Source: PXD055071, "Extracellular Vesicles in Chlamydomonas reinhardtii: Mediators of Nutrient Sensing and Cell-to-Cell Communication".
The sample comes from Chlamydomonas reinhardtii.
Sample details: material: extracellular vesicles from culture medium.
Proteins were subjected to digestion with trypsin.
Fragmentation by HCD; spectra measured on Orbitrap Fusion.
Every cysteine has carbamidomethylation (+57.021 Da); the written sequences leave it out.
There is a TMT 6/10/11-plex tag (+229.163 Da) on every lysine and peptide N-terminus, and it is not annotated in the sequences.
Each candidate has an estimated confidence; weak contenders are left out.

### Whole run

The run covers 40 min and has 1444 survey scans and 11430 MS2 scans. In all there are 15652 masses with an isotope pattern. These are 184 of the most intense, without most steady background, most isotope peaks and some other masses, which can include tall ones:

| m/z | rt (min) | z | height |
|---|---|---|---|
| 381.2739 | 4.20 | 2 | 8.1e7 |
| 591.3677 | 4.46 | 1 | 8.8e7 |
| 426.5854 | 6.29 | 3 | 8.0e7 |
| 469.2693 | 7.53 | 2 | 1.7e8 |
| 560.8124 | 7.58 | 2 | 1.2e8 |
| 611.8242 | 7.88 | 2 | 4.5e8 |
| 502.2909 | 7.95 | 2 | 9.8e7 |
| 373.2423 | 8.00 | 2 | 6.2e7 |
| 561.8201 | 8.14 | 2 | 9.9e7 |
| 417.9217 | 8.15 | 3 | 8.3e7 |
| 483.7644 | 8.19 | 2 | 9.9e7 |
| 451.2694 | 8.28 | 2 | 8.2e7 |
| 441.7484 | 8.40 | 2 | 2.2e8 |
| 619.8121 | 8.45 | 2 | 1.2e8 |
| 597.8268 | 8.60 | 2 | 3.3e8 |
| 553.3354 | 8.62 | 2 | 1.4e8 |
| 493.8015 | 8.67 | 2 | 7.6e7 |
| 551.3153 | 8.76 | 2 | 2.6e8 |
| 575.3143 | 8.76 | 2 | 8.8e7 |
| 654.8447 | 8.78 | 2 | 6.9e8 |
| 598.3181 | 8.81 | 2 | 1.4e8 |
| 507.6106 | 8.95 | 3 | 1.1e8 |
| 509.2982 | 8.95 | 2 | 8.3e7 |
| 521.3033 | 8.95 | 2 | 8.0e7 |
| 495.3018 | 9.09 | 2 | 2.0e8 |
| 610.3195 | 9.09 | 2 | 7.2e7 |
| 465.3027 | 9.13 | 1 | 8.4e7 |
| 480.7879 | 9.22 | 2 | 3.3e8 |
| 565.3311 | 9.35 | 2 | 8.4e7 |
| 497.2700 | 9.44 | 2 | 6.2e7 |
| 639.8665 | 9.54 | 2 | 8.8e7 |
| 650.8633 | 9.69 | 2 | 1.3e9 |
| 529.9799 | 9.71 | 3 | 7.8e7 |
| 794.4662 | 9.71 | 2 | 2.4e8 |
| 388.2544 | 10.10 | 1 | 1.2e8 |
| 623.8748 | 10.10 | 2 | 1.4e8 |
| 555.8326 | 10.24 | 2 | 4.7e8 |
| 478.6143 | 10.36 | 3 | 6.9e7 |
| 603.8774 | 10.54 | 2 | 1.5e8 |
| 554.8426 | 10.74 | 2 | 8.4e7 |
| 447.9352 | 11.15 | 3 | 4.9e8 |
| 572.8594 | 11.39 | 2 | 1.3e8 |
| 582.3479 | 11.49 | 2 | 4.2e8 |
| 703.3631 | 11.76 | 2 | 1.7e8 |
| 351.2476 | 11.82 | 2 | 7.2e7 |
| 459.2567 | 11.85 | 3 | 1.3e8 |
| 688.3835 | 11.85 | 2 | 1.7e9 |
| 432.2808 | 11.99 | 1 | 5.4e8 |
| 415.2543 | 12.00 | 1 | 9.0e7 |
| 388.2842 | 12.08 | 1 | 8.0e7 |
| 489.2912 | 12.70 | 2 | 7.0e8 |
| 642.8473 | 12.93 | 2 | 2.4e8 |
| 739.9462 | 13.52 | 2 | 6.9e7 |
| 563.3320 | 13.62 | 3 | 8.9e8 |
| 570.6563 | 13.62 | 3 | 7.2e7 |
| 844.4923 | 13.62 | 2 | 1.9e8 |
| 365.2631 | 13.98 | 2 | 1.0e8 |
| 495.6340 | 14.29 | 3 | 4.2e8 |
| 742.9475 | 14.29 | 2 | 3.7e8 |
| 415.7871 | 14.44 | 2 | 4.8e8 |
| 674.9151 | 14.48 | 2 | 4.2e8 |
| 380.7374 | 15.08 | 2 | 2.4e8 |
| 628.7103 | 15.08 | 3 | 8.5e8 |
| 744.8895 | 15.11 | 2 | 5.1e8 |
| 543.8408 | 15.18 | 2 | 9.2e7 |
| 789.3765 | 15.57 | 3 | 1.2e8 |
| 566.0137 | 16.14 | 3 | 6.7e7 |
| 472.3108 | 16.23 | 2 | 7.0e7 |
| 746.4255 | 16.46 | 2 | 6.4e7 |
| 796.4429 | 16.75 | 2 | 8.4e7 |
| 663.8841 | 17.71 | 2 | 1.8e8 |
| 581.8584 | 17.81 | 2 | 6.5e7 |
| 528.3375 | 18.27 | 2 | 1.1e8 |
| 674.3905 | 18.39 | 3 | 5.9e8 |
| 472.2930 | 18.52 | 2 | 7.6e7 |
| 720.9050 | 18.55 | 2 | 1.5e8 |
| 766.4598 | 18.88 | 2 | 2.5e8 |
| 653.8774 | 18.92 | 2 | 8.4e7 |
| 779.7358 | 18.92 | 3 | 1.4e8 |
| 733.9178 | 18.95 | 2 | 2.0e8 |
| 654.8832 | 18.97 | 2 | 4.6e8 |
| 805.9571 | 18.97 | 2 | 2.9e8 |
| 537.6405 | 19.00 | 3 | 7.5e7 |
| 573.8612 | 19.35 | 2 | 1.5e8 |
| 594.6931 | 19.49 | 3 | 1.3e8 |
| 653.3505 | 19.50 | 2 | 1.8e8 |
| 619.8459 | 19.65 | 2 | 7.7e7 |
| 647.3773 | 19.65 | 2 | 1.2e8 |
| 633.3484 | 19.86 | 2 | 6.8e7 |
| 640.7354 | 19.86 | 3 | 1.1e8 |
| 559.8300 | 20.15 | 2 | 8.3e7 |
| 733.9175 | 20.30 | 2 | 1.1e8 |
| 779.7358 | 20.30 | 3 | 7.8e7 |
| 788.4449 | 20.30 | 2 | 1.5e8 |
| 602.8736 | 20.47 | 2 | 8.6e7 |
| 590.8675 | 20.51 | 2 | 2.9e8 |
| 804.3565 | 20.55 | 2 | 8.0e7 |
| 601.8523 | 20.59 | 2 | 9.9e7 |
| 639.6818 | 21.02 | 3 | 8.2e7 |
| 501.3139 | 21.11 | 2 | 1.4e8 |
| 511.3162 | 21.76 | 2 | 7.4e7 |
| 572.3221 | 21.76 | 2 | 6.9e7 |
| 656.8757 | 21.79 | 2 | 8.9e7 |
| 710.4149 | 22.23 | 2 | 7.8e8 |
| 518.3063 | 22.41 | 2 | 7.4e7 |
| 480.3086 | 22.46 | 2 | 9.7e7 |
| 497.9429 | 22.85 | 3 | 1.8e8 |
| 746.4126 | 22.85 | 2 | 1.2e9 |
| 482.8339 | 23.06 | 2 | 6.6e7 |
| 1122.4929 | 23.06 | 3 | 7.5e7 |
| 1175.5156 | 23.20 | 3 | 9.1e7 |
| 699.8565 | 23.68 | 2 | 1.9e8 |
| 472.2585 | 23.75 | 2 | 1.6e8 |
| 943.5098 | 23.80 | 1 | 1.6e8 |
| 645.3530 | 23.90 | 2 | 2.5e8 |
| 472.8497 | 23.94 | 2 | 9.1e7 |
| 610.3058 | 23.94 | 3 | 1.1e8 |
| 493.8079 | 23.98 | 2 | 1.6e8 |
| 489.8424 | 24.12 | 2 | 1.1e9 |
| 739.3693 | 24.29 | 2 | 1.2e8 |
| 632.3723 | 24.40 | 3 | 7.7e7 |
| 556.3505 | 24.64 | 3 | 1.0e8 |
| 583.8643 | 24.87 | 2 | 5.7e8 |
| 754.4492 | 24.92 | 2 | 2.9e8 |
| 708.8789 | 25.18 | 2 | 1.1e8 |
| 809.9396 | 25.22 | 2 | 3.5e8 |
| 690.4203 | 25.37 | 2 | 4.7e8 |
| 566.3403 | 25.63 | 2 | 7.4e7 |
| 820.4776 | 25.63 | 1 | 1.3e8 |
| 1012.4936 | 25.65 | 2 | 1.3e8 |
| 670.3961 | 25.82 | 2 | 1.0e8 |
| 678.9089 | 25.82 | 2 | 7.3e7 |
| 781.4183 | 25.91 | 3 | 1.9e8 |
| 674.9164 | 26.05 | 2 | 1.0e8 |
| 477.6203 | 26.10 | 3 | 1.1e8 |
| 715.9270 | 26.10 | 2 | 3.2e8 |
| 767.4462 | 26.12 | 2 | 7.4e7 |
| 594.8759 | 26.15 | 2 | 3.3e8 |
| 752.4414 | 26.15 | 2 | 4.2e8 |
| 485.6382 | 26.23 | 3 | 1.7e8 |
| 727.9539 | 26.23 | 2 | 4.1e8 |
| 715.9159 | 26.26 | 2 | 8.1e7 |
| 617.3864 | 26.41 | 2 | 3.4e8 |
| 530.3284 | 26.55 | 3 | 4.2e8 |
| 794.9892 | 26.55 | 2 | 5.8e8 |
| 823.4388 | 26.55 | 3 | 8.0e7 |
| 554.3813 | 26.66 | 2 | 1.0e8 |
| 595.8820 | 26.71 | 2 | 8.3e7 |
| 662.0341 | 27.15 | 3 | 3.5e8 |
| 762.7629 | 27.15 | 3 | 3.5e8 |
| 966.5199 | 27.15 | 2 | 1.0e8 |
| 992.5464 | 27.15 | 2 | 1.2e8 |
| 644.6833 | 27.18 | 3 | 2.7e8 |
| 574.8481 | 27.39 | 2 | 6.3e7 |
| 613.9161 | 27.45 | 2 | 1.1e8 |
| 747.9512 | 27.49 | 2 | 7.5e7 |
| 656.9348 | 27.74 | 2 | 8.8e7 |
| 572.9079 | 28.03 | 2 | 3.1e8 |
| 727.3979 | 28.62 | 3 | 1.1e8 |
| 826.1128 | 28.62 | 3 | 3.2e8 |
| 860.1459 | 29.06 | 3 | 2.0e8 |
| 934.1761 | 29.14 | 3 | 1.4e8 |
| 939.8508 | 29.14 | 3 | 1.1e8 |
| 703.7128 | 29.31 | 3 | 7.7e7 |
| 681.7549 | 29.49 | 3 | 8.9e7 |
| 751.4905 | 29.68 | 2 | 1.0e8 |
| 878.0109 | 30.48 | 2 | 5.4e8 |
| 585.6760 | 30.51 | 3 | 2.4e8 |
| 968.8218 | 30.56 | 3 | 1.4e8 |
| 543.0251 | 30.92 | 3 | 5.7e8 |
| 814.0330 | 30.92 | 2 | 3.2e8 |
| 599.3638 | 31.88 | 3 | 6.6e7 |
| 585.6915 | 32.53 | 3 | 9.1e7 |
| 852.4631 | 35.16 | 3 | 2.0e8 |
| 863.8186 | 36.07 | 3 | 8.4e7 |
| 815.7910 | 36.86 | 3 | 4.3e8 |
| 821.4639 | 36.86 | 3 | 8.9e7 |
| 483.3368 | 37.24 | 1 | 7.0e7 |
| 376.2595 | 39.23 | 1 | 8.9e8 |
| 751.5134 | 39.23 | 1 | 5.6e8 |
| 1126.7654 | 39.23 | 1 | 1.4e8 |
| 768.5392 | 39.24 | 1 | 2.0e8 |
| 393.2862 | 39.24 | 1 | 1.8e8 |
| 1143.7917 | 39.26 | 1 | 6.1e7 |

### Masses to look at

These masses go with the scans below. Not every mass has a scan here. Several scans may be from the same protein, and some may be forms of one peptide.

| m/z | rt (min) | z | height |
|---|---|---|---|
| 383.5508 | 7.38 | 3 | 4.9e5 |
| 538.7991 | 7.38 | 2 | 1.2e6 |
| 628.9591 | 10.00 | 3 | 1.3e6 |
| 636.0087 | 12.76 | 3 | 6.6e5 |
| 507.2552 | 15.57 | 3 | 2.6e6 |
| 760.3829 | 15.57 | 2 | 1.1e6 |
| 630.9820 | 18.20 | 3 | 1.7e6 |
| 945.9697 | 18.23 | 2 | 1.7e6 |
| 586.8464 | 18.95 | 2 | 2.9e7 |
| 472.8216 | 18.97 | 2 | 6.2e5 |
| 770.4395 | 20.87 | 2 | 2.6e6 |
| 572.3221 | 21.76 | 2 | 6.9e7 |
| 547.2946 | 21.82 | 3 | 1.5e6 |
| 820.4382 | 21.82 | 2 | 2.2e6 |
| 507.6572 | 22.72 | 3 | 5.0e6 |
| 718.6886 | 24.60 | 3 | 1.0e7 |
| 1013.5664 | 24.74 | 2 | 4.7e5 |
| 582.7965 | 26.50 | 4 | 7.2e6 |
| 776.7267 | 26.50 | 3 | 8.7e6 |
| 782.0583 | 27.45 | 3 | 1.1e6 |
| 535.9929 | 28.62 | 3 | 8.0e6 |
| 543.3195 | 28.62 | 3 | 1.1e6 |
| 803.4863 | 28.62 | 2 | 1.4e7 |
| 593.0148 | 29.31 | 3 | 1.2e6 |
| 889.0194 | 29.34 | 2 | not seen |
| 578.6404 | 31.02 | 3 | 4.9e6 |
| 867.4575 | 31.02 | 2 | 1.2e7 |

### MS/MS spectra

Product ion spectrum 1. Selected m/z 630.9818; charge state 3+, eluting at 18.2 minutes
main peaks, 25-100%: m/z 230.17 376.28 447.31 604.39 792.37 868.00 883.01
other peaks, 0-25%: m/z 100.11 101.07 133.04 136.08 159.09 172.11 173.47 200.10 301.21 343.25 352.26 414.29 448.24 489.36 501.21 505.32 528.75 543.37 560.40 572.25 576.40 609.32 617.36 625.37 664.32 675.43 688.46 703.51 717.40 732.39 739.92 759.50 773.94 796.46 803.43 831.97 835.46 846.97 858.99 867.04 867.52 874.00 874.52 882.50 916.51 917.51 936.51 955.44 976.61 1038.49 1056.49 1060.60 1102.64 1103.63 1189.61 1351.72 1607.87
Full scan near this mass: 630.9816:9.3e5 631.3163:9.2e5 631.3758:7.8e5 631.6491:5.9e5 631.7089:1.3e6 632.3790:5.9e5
Potential peptides:
#1 W[Dioxidation]TDQYTCADLK | highly likely, 90%
Assignments: 376.28: y1, 489.36: y2, 604.39: y3, 675.43: y4, 835.46: y5, 936.51: y6, 448.24: b1, 664.32: b3, 792.37: b4, 955.44: b5, 1056.49: b6, 101.07: Imm-Q, 133.04: Imm-C(cam), 136.08: Imm-Y, 159.09: Imm-W, 230.17: intact tag

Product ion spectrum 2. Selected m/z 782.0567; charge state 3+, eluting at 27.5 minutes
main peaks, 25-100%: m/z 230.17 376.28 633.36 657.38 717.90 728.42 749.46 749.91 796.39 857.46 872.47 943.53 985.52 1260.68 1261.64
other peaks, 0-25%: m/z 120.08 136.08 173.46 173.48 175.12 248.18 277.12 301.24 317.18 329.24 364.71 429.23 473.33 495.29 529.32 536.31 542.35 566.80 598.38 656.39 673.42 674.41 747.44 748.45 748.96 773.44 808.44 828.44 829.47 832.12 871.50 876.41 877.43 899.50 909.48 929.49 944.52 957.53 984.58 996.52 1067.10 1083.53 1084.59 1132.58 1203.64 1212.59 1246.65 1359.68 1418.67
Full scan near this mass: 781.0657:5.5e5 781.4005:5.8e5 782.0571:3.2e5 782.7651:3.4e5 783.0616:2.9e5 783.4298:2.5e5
Potential peptides:
#1 ALDQAEQFESSIM[Dioxidation]PCK | highly likely, 90%
Assignments: 376.28: y1, 536.31: y2, 633.36: y3, 317.18: y3++, 796.39: y4, 909.48: y5, 996.52: y6, 1083.53: y7, 1212.59: y8, 529.32: b3, 657.38: b4, 728.42: b5, 857.46: b6, 985.52: b7, 1132.58: b8, 1261.64: b9, 1418.67: b11-NH3, 829.47: a6, 957.53: a7, 277.12: int. FE, 120.08: Imm-F, 230.17: intact tag

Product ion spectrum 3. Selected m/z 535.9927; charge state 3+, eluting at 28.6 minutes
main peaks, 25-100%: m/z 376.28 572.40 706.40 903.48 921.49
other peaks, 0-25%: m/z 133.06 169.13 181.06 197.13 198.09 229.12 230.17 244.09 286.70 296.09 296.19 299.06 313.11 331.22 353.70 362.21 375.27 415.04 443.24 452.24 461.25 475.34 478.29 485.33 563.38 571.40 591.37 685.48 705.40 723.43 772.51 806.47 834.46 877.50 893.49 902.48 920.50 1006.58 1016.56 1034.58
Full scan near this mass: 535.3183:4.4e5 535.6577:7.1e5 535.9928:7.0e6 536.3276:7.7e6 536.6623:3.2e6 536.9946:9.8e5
Potential peptides:
#1 TFLDQSLPVK | almost certain, 99%
Assignments: 376.28: y1, 475.34: y2, 572.40: y3, 286.70: y3++, 685.48: y4, 772.51: y5, 331.22: b1, 478.29: b2, 591.37: b3, 706.40: b4, 834.46: b5, 921.49: b6, 1034.58: b7, 903.48: b6-H2O, 1016.56: b7-H2O, 563.38: a3, 806.47: a5, 893.49: a6, 1006.58: a7, 169.13: int. PV-CO, 197.13: int. PV, 229.12: int. LD, 244.09: int. DQ, 230.17: intact tag

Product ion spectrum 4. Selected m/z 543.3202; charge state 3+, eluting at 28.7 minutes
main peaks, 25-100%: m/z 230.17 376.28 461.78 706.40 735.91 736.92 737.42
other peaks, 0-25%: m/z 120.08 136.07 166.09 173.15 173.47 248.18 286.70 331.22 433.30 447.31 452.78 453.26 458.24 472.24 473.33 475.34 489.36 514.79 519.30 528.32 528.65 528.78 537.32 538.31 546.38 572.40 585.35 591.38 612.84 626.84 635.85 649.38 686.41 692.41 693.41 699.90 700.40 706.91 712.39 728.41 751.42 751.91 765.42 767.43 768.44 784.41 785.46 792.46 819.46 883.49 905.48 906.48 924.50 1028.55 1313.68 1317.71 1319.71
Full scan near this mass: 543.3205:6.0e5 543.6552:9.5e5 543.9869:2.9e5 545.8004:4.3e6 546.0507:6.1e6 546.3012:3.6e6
Potential peptides: unassigned

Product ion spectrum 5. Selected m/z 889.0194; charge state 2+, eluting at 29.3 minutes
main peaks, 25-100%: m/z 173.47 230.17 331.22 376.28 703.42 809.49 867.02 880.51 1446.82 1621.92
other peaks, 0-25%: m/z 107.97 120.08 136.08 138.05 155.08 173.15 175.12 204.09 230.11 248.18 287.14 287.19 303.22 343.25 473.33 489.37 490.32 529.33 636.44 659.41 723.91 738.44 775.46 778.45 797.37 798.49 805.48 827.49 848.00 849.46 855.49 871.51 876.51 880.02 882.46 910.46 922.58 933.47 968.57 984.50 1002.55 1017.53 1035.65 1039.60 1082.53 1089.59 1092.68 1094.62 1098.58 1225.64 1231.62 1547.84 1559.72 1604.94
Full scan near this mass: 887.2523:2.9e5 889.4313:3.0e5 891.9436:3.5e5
Potential peptides:
#1 TPEQGLLATFNK | almost certain, 99%
Assignments: 376.28: y1, 490.32: y2, 738.44: y4, 809.49: y5, 922.58: y6, 1035.65: y7, 1092.68: y8, 1446.82: y11, 723.91: y11++, 331.22: b1, 855.49: b6, 968.57: b7, 1039.60: b8, 303.22: a1, 529.33: a3, 827.49: a6, 880.02: precursor-H2O++, 880.51: precursor-NH3++, 120.08: Imm-F, 230.17: intact tag

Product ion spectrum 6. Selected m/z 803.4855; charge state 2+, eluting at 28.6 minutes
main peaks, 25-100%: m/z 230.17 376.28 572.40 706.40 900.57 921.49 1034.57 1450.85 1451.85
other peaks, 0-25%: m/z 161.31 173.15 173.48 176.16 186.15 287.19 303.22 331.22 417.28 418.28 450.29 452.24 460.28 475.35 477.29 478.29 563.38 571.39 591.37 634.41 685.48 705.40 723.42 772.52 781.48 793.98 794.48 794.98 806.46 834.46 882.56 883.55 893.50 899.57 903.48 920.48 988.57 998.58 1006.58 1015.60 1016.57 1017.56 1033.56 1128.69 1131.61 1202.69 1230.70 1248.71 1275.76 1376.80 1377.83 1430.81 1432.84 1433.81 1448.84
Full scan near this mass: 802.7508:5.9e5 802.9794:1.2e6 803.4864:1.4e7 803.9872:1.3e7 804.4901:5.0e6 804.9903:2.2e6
The same neutral mass as scan 3, in a different charge state and at about the same time. Shared peaks include scan 3's b5, b6, b7, y1, y2, y3, y4 and y5.
Potential peptides:
#1 TFLDQSLPVK | almost certain, 99%
Assignments: 376.28: y1, 475.35: y2, 572.40: y3, 685.48: y4, 772.52: y5, 900.57: y6, 1015.60: y7, 1128.69: y8, 1275.76: y9, 331.22: b1, 478.29: b2, 591.37: b3, 706.40: b4, 834.46: b5, 921.49: b6, 1034.57: b7, 1230.70: b9, 882.56: y6-H2O, 883.55: y6-NH3, 998.58: y7-NH3, 460.28: b2-H2O, 903.48: b6-H2O, 1016.57: b7-H2O, 1017.56: b7-NH3, 303.22: a1, 450.29: a2, 563.38: a3, 806.46: a5, 893.50: a6, 1006.58: a7, 794.48: precursor-H2O++, 794.98: precursor-NH3++, 230.17: intact tag

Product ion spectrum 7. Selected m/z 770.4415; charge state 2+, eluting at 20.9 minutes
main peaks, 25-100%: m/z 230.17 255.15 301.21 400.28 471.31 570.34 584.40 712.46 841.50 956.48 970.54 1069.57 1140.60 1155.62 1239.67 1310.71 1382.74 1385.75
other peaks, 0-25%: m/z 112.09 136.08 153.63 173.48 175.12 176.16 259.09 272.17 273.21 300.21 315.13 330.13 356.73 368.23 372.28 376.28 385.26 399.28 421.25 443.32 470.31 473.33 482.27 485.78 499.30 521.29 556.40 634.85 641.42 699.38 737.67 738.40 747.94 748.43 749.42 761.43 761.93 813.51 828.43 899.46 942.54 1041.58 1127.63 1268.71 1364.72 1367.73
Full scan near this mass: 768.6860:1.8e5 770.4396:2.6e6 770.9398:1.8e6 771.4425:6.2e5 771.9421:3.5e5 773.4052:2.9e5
Potential peptides:
#1 AVALGAEEANLPR | almost certain, 99%
Assignments: 175.12: y1, 272.17: y2, 385.26: y3, 499.30: y4, 570.34: y5, 699.38: y6, 828.43: y7, 899.46: y8, 956.48: y9, 1069.57: y10, 1140.60: y11, 1239.67: y12, 301.21: b1, 400.28: b2, 471.31: b3, 584.40: b4, 641.42: b5, 712.46: b6, 841.50: b7, 970.54: b8, 1041.58: b9, 1155.62: b10, 1268.71: b11, 255.15: y2-NH3, 368.23: y3-NH3, 482.27: y4-NH3, 273.21: a1, 372.28: a2, 443.32: a3, 556.40: a4, 813.51: a7, 1127.63: a10, 761.43: precursor-H2O++, 761.93: precursor-NH3++, 259.09: int. EE, 315.13: int. EAN, 330.13: int. AEE, 112.09: Imm-R-NH3, 230.17: intact tag

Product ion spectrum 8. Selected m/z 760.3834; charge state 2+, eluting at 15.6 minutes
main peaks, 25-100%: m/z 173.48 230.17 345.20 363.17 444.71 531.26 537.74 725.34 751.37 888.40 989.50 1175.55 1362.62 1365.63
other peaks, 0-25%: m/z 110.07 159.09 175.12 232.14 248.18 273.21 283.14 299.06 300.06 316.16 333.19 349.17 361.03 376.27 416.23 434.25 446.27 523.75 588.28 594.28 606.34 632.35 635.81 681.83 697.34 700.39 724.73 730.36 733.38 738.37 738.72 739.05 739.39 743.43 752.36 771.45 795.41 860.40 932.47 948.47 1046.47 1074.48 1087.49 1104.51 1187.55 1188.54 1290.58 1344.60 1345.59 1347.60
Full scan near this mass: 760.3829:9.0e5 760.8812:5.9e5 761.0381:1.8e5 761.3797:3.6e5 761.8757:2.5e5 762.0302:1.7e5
Potential peptides:
#1 DADGHYWITGR | highly likely, 90%
Assignments: 175.12: y1, 232.14: y2, 333.19: y3, 446.27: y4, 632.35: y5, 795.41: y6, 932.47: y7, 989.50: y8, 1104.51: y9, 1175.55: y10, 345.20: b1, 416.23: b2, 531.26: b3, 588.28: b4, 725.34: b5, 363.17: b5++, 888.40: b6, 444.71: b6++, 1074.48: b7, 537.74: b7++, 1187.55: b8, 594.28: b8++, 316.16: y3-NH3, 1087.49: y9-NH3, 635.81: b9-H2O++, 697.34: a5, 751.37: precursor-H2O++, 110.07: Imm-H, 159.09: Imm-W, 230.17: intact tag

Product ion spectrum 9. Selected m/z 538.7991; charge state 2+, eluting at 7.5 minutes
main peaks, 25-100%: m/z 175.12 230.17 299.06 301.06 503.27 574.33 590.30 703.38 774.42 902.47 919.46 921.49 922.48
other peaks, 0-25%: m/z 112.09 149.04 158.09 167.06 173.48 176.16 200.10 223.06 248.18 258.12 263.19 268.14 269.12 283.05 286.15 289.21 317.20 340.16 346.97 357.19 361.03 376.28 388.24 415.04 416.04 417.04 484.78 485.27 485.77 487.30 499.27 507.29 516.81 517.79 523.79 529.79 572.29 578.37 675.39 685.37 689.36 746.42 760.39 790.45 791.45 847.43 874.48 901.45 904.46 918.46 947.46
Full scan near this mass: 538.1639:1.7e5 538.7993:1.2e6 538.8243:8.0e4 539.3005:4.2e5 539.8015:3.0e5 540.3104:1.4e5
Potential peptides:
#1 SADSLAQR | almost certain, 99%
Assignments: 175.12: y1, 487.30: y4, 574.33: y5, 689.36: y6, 760.39: y7, 317.20: b1, 388.24: b2, 503.27: b3, 590.30: b4, 703.38: b5, 774.42: b6, 902.47: b7, 158.09: y1-NH3, 286.15: y2-NH3, 357.19: y3-NH3, 572.29: b4-H2O, 685.37: b5-H2O, 289.21: a1, 675.39: a5, 874.48: a7, 529.79: precursor-H2O++, 200.10: int. AQ, 112.09: Imm-R-NH3, 230.17: intact tag

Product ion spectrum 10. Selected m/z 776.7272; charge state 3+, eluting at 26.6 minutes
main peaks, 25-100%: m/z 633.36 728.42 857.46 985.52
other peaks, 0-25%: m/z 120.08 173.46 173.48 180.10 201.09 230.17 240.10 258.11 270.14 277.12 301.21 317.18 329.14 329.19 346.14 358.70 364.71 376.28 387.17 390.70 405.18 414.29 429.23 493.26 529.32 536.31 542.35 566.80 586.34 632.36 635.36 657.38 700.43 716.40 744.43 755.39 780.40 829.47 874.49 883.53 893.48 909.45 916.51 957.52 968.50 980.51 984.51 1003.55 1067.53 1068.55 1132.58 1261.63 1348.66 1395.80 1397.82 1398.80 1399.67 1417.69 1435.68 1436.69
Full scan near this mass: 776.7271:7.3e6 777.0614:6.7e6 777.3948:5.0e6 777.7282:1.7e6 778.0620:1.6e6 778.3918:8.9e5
Relative to scan 2, the neutral mass is about 15.99 Da lighter. Shared peaks include that scan's b6, b7, b8, b9, y1, y2, y3 and y3++. Moved by the same mass: scan 2's y4 to 780.40, y5 to 893.48, y6 to 980.51.
Potential peptides:
#1 ALDQAEQFESSIM[Oxidation]PCK | almost certain, 99%
Assignments: 376.28: y1, 536.31: y2, 633.36: y3, 317.18: y3++, 780.40: y4, 390.70: y4++, 893.48: y5, 980.51: y6, 301.21: b1, 414.29: b2, 529.32: b3, 657.38: b4, 728.42: b5, 857.46: b6, 985.52: b7, 1132.58: b8, 1261.63: b9, 1348.66: b10, 716.40: y4-CH4SO, 358.70: y4-CH4SO++, 916.51: y6-CH4SO, 968.50: b7-NH3, 1417.69: b11-H2O, 829.47: a6, 957.52: a7, 755.39: precursor-CH4SO+++, 201.09: int. AE, 240.10: int. EQ-H2O, 258.11: int. EQ, 277.12: int. FE, 329.14: int. QAE, 387.17: int. EQF-H2O, 405.18: int. EQF, 120.08: Imm-F, 230.17: intact tag

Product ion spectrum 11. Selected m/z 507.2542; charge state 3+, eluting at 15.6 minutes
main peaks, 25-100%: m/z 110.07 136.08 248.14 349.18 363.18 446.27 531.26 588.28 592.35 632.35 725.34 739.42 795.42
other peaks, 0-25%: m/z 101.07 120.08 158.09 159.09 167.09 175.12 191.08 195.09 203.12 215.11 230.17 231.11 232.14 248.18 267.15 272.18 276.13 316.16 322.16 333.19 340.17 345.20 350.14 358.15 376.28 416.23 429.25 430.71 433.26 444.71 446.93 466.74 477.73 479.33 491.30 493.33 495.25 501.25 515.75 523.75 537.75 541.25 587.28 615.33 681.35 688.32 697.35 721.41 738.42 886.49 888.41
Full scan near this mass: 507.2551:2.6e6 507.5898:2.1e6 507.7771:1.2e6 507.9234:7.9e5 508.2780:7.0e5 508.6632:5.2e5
The same neutral mass as scan 8, at another charge and at about the same time. Shared peaks include that scan's b6++, b7++, y1, y2, y3, y4, y5 and y6.
Potential peptides:
#1 DADGHYWITGR | almost certain, 99%
Assignments: 175.12: y1, 232.14: y2, 333.19: y3, 446.27: y4, 632.35: y5, 795.42: y6, 466.74: y7++, 495.25: y8++, 345.20: b1, 416.23: b2, 531.26: b3, 588.28: b4, 725.34: b5, 363.18: b5++, 888.41: b6, 444.71: b6++, 537.75: b7++, 158.09: y1-NH3, 215.11: y2-NH3, 316.16: y3-NH3, 429.25: y4-NH3, 615.33: y5-NH3, 697.35: a5, 501.25: precursor-H2O+++, 167.09: int. GH-CO, 195.09: int. GH, 358.15: int. GHY, 110.07: Imm-H, 136.08: Imm-Y, 159.09: Imm-W, 230.17: intact tag

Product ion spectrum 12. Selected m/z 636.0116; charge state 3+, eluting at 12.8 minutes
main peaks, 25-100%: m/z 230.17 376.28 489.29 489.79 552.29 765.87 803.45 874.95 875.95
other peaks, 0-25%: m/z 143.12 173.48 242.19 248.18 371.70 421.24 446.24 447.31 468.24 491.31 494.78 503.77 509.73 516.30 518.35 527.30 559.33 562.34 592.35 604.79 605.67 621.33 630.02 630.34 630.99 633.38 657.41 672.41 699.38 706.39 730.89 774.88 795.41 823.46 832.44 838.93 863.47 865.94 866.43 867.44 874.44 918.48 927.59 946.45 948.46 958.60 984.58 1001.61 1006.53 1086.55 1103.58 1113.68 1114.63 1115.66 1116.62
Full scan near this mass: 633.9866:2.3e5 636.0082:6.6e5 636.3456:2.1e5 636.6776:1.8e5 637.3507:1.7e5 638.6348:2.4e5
Potential peptides:
#1 SEIICRDPNTDK | almost certain, 99%
Assignments: 376.28: y1, 491.31: y2, 592.35: y3, 706.39: y4, 803.45: y5, 918.48: y6, 730.89: y10++, 795.41: y11++, 446.24: b2, 559.33: b3, 672.41: b4, 832.44: b5, 494.78: b6++, 1103.58: b7, 552.29: b7++, 765.87: b11++, 1086.55: b7-NH3, 630.34: precursor-NH3+++, 230.17: intact tag

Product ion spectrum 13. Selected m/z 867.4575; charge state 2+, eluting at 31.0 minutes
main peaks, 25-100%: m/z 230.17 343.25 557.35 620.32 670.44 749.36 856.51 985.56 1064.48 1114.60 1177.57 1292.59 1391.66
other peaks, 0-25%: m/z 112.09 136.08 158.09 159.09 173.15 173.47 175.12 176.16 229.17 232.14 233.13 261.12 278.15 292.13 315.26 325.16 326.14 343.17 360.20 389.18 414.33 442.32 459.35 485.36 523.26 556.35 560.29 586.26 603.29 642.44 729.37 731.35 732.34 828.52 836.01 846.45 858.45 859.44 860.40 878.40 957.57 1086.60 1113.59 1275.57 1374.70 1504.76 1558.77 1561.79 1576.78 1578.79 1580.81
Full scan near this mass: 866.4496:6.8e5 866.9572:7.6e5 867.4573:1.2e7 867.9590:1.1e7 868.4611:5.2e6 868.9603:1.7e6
Potential peptides:
#1 LVDLWEEPYQGR | almost certain, 99%
Assignments: 175.12: y1, 232.14: y2, 360.20: y3, 523.26: y4, 620.32: y5, 749.36: y6, 878.40: y7, 1064.48: y8, 1177.57: y9, 1292.59: y10, 1391.66: y11, 343.25: b1, 442.32: b2, 557.35: b3, 670.44: b4, 856.51: b5, 985.56: b6, 1114.60: b7, 158.09: y1-NH3, 343.17: y3-NH3, 603.29: y5-NH3, 731.35: y6-H2O, 732.34: y6-NH3, 860.40: y7-H2O, 1275.57: y10-NH3, 315.26: a1, 414.33: a2, 642.44: a4, 828.52: a5, 1086.60: a7, 858.45: precursor-H2O++, 233.13: int. PY-CO, 261.12: int. PY, 292.13: int. YQ, 389.18: int. PYQ, 112.09: Imm-R-NH3, 136.08: Imm-Y, 159.09: Imm-W, 230.17: intact tag

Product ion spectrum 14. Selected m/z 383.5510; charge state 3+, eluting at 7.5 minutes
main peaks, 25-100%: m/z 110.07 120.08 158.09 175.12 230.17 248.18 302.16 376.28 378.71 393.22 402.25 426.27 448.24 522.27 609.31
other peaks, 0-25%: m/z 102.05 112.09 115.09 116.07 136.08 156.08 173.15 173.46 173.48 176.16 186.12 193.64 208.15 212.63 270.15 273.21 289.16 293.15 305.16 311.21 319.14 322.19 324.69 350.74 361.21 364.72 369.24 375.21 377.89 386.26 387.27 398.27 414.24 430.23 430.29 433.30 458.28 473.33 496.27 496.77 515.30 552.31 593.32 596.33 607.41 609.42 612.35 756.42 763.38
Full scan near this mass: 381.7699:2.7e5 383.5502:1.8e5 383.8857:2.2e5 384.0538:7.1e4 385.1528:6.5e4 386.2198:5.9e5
Potential peptides:
#1 RGPSEAFR | almost certain, 99%
Assignments: 175.12: y1, 322.19: y2, 393.22: y3, 522.27: y4, 609.31: y5, 763.38: y7, 193.64: b1++, 756.42: b5, 378.71: b5++, 414.24: b6++, 158.09: y1-NH3, 305.16: y2-NH3, 426.27: b2-NH3, 102.05: Imm-E, 112.09: Imm-R-NH3, 120.08: Imm-F, 230.17: intact tag

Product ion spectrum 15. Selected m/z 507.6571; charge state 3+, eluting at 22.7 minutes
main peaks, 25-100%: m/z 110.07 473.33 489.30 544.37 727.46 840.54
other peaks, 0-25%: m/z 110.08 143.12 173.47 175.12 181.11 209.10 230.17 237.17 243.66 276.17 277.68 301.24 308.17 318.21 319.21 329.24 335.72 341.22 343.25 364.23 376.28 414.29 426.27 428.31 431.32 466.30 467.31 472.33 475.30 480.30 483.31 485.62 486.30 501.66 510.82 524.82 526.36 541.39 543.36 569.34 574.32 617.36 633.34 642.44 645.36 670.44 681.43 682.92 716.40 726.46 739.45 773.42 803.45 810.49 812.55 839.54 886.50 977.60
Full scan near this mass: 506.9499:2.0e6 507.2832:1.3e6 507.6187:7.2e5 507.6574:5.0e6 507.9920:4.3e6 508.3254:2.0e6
Potential peptides:
#1 VVLEGLHAPK | almost certain, 99%
Assignments: 376.28: y1, 473.33: y2, 237.17: y2++, 544.37: y3, 681.43: y4, 341.22: y4++, 426.27: y6++, 329.24: b1, 428.31: b2, 541.39: b3, 670.44: b4, 727.46: b5, 840.54: b6, 977.60: b7, 489.30: b7++, 524.82: b8++, 526.36: y3-H2O, 480.30: b7-H2O++, 301.24: a1, 642.44: a4, 812.55: a6, 501.66: precursor-H2O+++, 181.11: int. HA-CO, 209.10: int. HA, 308.17: int. GLH, 110.07: Imm-H, 230.17: intact tag

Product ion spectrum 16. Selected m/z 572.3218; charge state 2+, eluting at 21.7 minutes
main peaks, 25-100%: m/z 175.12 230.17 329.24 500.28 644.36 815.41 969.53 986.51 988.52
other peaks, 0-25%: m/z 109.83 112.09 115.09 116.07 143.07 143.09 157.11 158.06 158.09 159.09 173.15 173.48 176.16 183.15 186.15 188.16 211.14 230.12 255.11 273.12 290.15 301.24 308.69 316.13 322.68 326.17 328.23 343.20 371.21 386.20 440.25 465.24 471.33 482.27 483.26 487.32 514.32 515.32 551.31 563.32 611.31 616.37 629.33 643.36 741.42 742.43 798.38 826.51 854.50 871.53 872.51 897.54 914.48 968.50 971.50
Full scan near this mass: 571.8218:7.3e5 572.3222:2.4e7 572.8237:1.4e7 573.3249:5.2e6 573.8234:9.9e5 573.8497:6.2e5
Potential peptides:
#1 VWEPLDR | almost certain, 99%
Assignments: 175.12: y1, 290.15: y2, 500.28: y4, 629.33: y5, 815.41: y6, 329.24: b1, 515.32: b2, 644.36: b3, 741.42: b4, 854.50: b5, 969.53: b6, 157.11: y1-H2O, 158.09: y1-NH3, 273.12: y2-NH3, 386.20: y3-NH3, 482.27: y4-H2O, 483.26: y4-NH3, 611.31: y5-H2O, 798.38: y6-NH3, 301.24: a1, 487.32: a2, 616.37: a3, 826.51: a5, 563.32: precursor-H2O++, 183.15: int. PL-CO, 211.14: int. PL, 316.13: int. WE, 326.17: int. PLD, 112.09: Imm-R-NH3, 159.09: Imm-W, 230.17: intact tag

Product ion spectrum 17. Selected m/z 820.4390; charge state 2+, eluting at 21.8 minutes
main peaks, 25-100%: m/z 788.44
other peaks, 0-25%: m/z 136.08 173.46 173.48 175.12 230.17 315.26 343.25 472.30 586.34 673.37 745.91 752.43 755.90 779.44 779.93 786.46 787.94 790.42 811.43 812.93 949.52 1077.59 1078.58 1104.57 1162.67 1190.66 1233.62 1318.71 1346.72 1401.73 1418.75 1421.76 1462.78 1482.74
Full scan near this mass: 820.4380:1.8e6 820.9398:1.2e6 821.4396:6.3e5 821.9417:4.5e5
Potential peptides:
#1 IENSLYQIQM[Oxidation]R | almost certain, 99%
Assignments: 175.12: y1, 343.25: b1, 472.30: b2, 586.34: b3, 673.37: b4, 786.46: b5, 949.52: b6, 1077.59: b7, 1190.66: b8, 1318.71: b9, 790.42: y6-CH4SO, 1104.57: y9-CH4SO, 1233.62: y10-CH4SO, 315.26: a1, 1162.67: a8, 788.44: precursor-CH4SO++, 811.43: precursor-H2O++, 136.08: Imm-Y, 230.17: intact tag

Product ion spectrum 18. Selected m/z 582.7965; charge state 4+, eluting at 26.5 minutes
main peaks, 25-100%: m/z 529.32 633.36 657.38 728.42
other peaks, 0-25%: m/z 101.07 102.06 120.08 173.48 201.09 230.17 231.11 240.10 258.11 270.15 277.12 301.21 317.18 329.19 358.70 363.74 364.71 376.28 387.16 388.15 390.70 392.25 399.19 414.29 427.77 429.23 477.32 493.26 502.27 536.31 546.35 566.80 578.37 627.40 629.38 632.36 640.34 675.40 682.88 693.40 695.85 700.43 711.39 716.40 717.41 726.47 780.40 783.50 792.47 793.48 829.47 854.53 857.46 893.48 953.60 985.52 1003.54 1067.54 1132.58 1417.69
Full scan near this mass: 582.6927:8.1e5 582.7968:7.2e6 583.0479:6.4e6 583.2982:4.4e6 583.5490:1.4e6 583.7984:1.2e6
Same neutral mass as scan 10, at another charge and at about the same time. The peaks in common include scan 10's b8, y1, y2, y3, y3++, y4, y4++ and y5.
Potential peptides:
#1 ALDQAEQFESSIM[Oxidation]PCK | almost certain, 99%
Assignments: 376.28: y1, 536.31: y2, 633.36: y3, 317.18: y3++, 780.40: y4, 390.70: y4++, 893.48: y5, 1067.54: y7, 301.21: b1, 414.29: b2, 529.32: b3, 657.38: b4, 728.42: b5, 857.46: b6, 985.52: b7, 1132.58: b8, 716.40: y4-CH4SO, 358.70: y4-CH4SO++, 711.39: b5-NH3, 1417.69: b11-H2O, 629.38: a4, 566.80: precursor-CH4SO++++, 201.09: int. AE, 240.10: int. EQ-H2O, 258.11: int. EQ, 277.12: int. FE, 101.07: Imm-Q, 102.06: Imm-E, 120.08: Imm-F, 230.17: intact tag

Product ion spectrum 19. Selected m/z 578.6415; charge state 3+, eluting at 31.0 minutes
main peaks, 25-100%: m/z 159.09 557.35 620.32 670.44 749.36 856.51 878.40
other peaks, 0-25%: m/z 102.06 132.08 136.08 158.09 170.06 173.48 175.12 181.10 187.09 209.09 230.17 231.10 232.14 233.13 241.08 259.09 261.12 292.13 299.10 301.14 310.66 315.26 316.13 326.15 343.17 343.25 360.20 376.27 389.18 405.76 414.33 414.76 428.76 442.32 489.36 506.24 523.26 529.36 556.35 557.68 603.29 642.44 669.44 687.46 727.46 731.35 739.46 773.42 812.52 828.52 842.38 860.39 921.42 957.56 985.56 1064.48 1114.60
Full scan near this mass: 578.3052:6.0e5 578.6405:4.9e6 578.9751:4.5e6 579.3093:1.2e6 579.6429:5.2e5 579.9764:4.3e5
The same neutral mass as scan 13, at another charge and at about the same time. Shared peaks include scan 13's y1, y2, y3, y4, y5, y6, y7 and y8.
Potential peptides:
#1 LVDLWEEPYQGR | almost certain, 99%
Assignments: 175.12: y1, 232.14: y2, 360.20: y3, 523.26: y4, 620.32: y5, 310.66: y5++, 749.36: y6, 878.40: y7, 1064.48: y8, 343.25: b1, 442.32: b2, 557.35: b3, 670.44: b4, 856.51: b5, 985.56: b6, 1114.60: b7, 158.09: y1-NH3, 343.17: y3-NH3, 506.24: y4-NH3, 603.29: y5-NH3, 731.35: y6-H2O, 860.39: y7-H2O, 315.26: a1, 414.33: a2, 529.36: a3, 642.44: a4, 828.52: a5, 957.56: a6, 231.10: int. EE-CO, 233.13: int. PY-CO, 241.08: int. EE-H2O, 259.09: int. EE, 261.12: int. PY, 292.13: int. YQ, 316.13: int. WE, 389.18: int. PYQ, 102.06: Imm-E, 136.08: Imm-Y, 159.09: Imm-W, 230.17: intact tag

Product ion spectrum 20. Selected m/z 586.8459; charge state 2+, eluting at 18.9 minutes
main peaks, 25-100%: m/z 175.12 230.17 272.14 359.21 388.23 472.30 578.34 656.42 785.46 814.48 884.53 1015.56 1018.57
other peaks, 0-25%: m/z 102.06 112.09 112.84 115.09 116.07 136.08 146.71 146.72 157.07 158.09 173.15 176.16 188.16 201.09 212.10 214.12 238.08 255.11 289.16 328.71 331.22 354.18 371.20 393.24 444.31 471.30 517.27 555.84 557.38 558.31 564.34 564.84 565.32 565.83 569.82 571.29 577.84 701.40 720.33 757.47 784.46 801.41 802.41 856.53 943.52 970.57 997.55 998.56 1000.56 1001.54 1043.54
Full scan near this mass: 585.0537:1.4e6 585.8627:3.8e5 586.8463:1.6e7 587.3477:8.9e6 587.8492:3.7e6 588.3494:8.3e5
Potential peptides:
#1 ELLAEVNR | almost certain, 99%
Assignments: 175.12: y1, 289.16: y2, 388.23: y3, 517.27: y4, 701.40: y6, 814.48: y7, 359.21: b1, 472.30: b2, 656.42: b4, 785.46: b5, 884.53: b6, 158.09: y1-NH3, 272.14: y2-NH3, 371.20: y3-NH3, 571.29: y5-NH3, 331.22: a1, 444.31: a2, 557.38: a3, 757.47: a5, 577.84: precursor-H2O++, 578.34: precursor-NH3++, 201.09: int. AE, 214.12: int. VN, 102.06: Imm-E, 112.09: Imm-R-NH3, 230.17: intact tag

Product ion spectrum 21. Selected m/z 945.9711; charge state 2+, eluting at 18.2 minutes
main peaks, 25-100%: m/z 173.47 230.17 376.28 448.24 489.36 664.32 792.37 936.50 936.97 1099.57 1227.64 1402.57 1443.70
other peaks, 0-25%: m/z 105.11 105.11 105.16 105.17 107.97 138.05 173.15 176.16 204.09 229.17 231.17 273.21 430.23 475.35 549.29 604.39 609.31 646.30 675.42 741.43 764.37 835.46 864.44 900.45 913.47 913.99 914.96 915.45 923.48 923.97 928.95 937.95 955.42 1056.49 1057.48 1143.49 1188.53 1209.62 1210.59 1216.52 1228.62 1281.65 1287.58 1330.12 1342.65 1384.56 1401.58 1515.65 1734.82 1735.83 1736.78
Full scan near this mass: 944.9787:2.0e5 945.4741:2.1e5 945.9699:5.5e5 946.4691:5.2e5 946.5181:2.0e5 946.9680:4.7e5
The same neutral mass as scan 1, at another charge and at about the same time. Shared peaks include scan 1's b5, b6, y1, y2, y3, y4, y5 and y6.
Potential peptides:
#1 W[Dioxidation]TDQYTCADLK | highly likely, 90%
Assignments: 376.28: y1, 489.36: y2, 604.39: y3, 675.42: y4, 835.46: y5, 936.50: y6, 1099.57: y7, 1227.64: y8, 1342.65: y9, 1443.70: y10, 448.24: b1, 549.29: b2, 664.32: b3, 792.37: b4, 955.42: b5, 1056.49: b6, 1216.52: b7, 1287.58: b8, 1402.57: b9, 1515.65: b10, 1209.62: y8-H2O, 1210.59: y8-NH3, 646.30: b3-H2O, 1384.56: b9-H2O, 936.97: precursor-H2O++, 230.17: intact tag

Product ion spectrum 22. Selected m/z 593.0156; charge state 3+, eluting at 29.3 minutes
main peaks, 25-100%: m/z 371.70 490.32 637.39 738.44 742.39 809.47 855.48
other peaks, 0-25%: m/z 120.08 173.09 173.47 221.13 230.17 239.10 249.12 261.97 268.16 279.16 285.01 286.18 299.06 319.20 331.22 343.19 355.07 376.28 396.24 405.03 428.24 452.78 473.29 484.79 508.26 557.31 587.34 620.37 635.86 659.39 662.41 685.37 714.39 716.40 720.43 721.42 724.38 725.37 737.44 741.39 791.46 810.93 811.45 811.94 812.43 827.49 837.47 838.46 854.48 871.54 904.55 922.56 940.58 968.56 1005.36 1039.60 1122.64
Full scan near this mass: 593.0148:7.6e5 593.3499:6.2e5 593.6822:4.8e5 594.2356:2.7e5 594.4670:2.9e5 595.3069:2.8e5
The same neutral mass as scan 5, at another charge and at about the same time. The peaks in common include scan 5's b6, b7, b8, y1, y2, y4, y5 and y6.
Potential peptides:
#1 TPEQGLLATFNK | almost certain, 99%
Assignments: 376.28: y1, 490.32: y2, 637.39: y3, 319.20: y3++, 738.44: y4, 809.47: y5, 922.56: y6, 331.22: b1, 557.31: b3, 685.37: b4, 742.39: b5, 855.48: b6, 968.56: b7, 1039.60: b8, 620.37: y3-NH3, 720.43: y4-H2O, 721.42: y4-NH3, 791.46: y5-H2O, 396.24: y5-H2O++, 904.55: y6-H2O, 452.78: y6-H2O++, 724.38: b5-H2O, 725.37: b5-NH3, 837.47: b6-H2O, 838.46: b6-NH3, 1122.64: b9-H2O, 827.49: a6, 587.34: precursor-NH3+++, 173.09: int. AT, 221.13: int. TF-CO, 249.12: int. TF, 268.16: int. LAT-H2O, 286.18: int. LAT, 120.08: Imm-F, 230.17: intact tag

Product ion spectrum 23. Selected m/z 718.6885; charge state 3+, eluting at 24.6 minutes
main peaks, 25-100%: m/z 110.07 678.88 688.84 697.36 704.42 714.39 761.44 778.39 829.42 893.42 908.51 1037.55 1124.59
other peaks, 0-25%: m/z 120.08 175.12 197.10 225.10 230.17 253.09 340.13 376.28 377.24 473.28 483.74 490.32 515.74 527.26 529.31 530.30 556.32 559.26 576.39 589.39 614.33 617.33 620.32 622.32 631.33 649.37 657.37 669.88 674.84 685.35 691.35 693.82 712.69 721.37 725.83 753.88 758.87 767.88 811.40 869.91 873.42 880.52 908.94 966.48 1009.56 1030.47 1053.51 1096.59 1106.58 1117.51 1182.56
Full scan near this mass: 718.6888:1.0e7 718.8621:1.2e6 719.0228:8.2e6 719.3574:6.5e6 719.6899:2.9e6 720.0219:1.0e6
Potential peptides:
#1 FLVDGFESHDGTM[Oxidation]GAAVR | almost certain, 99%
Assignments: 175.12: y1, 473.28: y5, 620.32: y6, 721.37: y7, 778.39: y8, 893.42: y9, 1030.47: y10, 515.74: y10++, 1117.51: y11, 559.26: y11++, 725.83: y14++, 377.24: b1, 490.32: b2, 589.39: b3, 704.42: b4, 761.44: b5, 908.51: b6, 1037.55: b7, 1124.59: b8, 631.33: b9++, 688.84: b10++, 767.88: b12++, 869.91: b14++, 556.32: y6-CH4SO, 657.37: y7-CH4SO, 714.39: y8-CH4SO, 829.42: y9-CH4SO, 966.48: y10-CH4SO, 483.74: y10-CH4SO++, 1053.51: y11-CH4SO, 527.26: y11-CH4SO++, 693.82: y14-CH4SO++, 1106.58: b8-H2O, 622.32: b9-H2O++, 758.87: b12-H2O++, 880.52: a6, 1009.56: a7, 1096.59: a8, 697.36: precursor-CH4SO+++, 712.69: precursor-H2O+++, 197.10: int. SH-CO, 225.10: int. SH, 253.09: int. HD, 340.13: int. SHD, 110.07: Imm-H, 120.08: Imm-F, 230.17: intact tag

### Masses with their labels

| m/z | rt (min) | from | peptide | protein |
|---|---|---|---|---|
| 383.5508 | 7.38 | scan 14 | RGPSEAFR | Uncharacterized protein (A0A2K3DQR9) |
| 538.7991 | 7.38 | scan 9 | SADSLAQR | Acetyl-coenzyme A synthetase (A8JFR9) |
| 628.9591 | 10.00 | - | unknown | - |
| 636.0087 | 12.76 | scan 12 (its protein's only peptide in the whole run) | SEIICRDPNTDK | Fe2OG dioxygenase domain-containing protein (A0A2K3DSW6) (rests on one peptide) |
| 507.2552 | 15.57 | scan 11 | DADGHYWITGR | Acetyl-coenzyme A synthetase (A8JFR9) |
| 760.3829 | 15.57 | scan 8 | DADGHYWITGR | Acetyl-coenzyme A synthetase (A8JFR9) |
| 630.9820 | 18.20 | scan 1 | W[Dioxidation]TDQYTCADLK | G8 domain-containing protein (A0A2K3DPJ3) |
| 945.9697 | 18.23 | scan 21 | W[Dioxidation]TDQYTCADLK | G8 domain-containing protein (A0A2K3DPJ3) |
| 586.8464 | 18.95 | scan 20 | ELLAEVNR | Acetyl-coenzyme A synthetase (A8JFR9) |
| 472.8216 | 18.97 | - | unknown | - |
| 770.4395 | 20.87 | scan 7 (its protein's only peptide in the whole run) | AVALGAEEANLPR | ERD4-related membrane protein (A0A2K3DGI6) (rests on one peptide) |
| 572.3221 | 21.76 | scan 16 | VWEPLDR | Uncharacterized protein (A0A2K3DQR9) |
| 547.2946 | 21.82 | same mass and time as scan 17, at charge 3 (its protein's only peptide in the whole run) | IENSLYQIQM[Oxidation]R | Transmembrane 9 superfamily member (A8IIL1) (rests on one peptide) |
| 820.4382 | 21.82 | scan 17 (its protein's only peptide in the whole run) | IENSLYQIQM[Oxidation]R | Transmembrane 9 superfamily member (A8IIL1) (rests on one peptide) |
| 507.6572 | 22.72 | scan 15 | VVLEGLHAPK | adenylate kinase (A0A2K3E6L7) |
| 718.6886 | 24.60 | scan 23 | FLVDGFESHDGTM[Oxidation]GAAVR | G8 domain-containing protein (A0A2K3DPJ3) |
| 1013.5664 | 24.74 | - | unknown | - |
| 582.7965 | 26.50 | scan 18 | ALDQAEQFESSIM[Oxidation]PCK | adenylate kinase (A0A2K3E6L7) |
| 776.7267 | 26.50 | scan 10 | ALDQAEQFESSIM[Oxidation]PCK | adenylate kinase (A0A2K3E6L7) |
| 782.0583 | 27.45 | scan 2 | ALDQAEQFESSIM[Dioxidation]PCK | adenylate kinase (A0A2K3E6L7) |
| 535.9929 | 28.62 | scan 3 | TFLDQSLPVK | adenylate kinase (A0A2K3E6L7) |
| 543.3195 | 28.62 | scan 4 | unknown | - |
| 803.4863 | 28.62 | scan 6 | TFLDQSLPVK | adenylate kinase (A0A2K3E6L7) |
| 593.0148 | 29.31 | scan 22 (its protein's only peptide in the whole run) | TPEQGLLATFNK | Glycosyltransferase family 92 protein (A0A2K3E207) (rests on one peptide) |
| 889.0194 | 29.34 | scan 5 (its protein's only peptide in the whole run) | TPEQGLLATFNK | Glycosyltransferase family 92 protein (A0A2K3E207) (rests on one peptide) |
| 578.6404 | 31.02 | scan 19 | LVDLWEEPYQGR | G8 domain-containing protein (A0A2K3DPJ3) |
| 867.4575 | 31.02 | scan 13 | LVDLWEEPYQGR | G8 domain-containing protein (A0A2K3DPJ3) |

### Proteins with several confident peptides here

- Scans 1, 13, 19, 21 and 23: 3 peptides of G8 domain-containing protein (CHLRE_06g279700v5, A0A2K3DPJ3). These scans cover residues 451-468, 803-814 and 1013-1023 of its 3831 residues.
- Scans 2, 3, 6, 10, 15 and 18: 3 peptides of adenylate kinase (CHLRE_01g029750v5, A0A2K3E6L7). These scans cover residues 203-212, 239-248 and 588-603 of its 1747 residues.
- Scans 8, 9, 11 and 20: 3 peptides of Acetyl-coenzyme A synthetase (CHLRE_07g353450v5, A8JFR9). These scans cover residues 123-130, 178-185 and 525-535 of its 667 residues.
- Scans 14 and 16: 2 peptides of Uncharacterized protein (CHLRE_06g298500v5, A0A2K3DQR9). These scans cover residues 32-39 and 148-154 of its 1019 residues.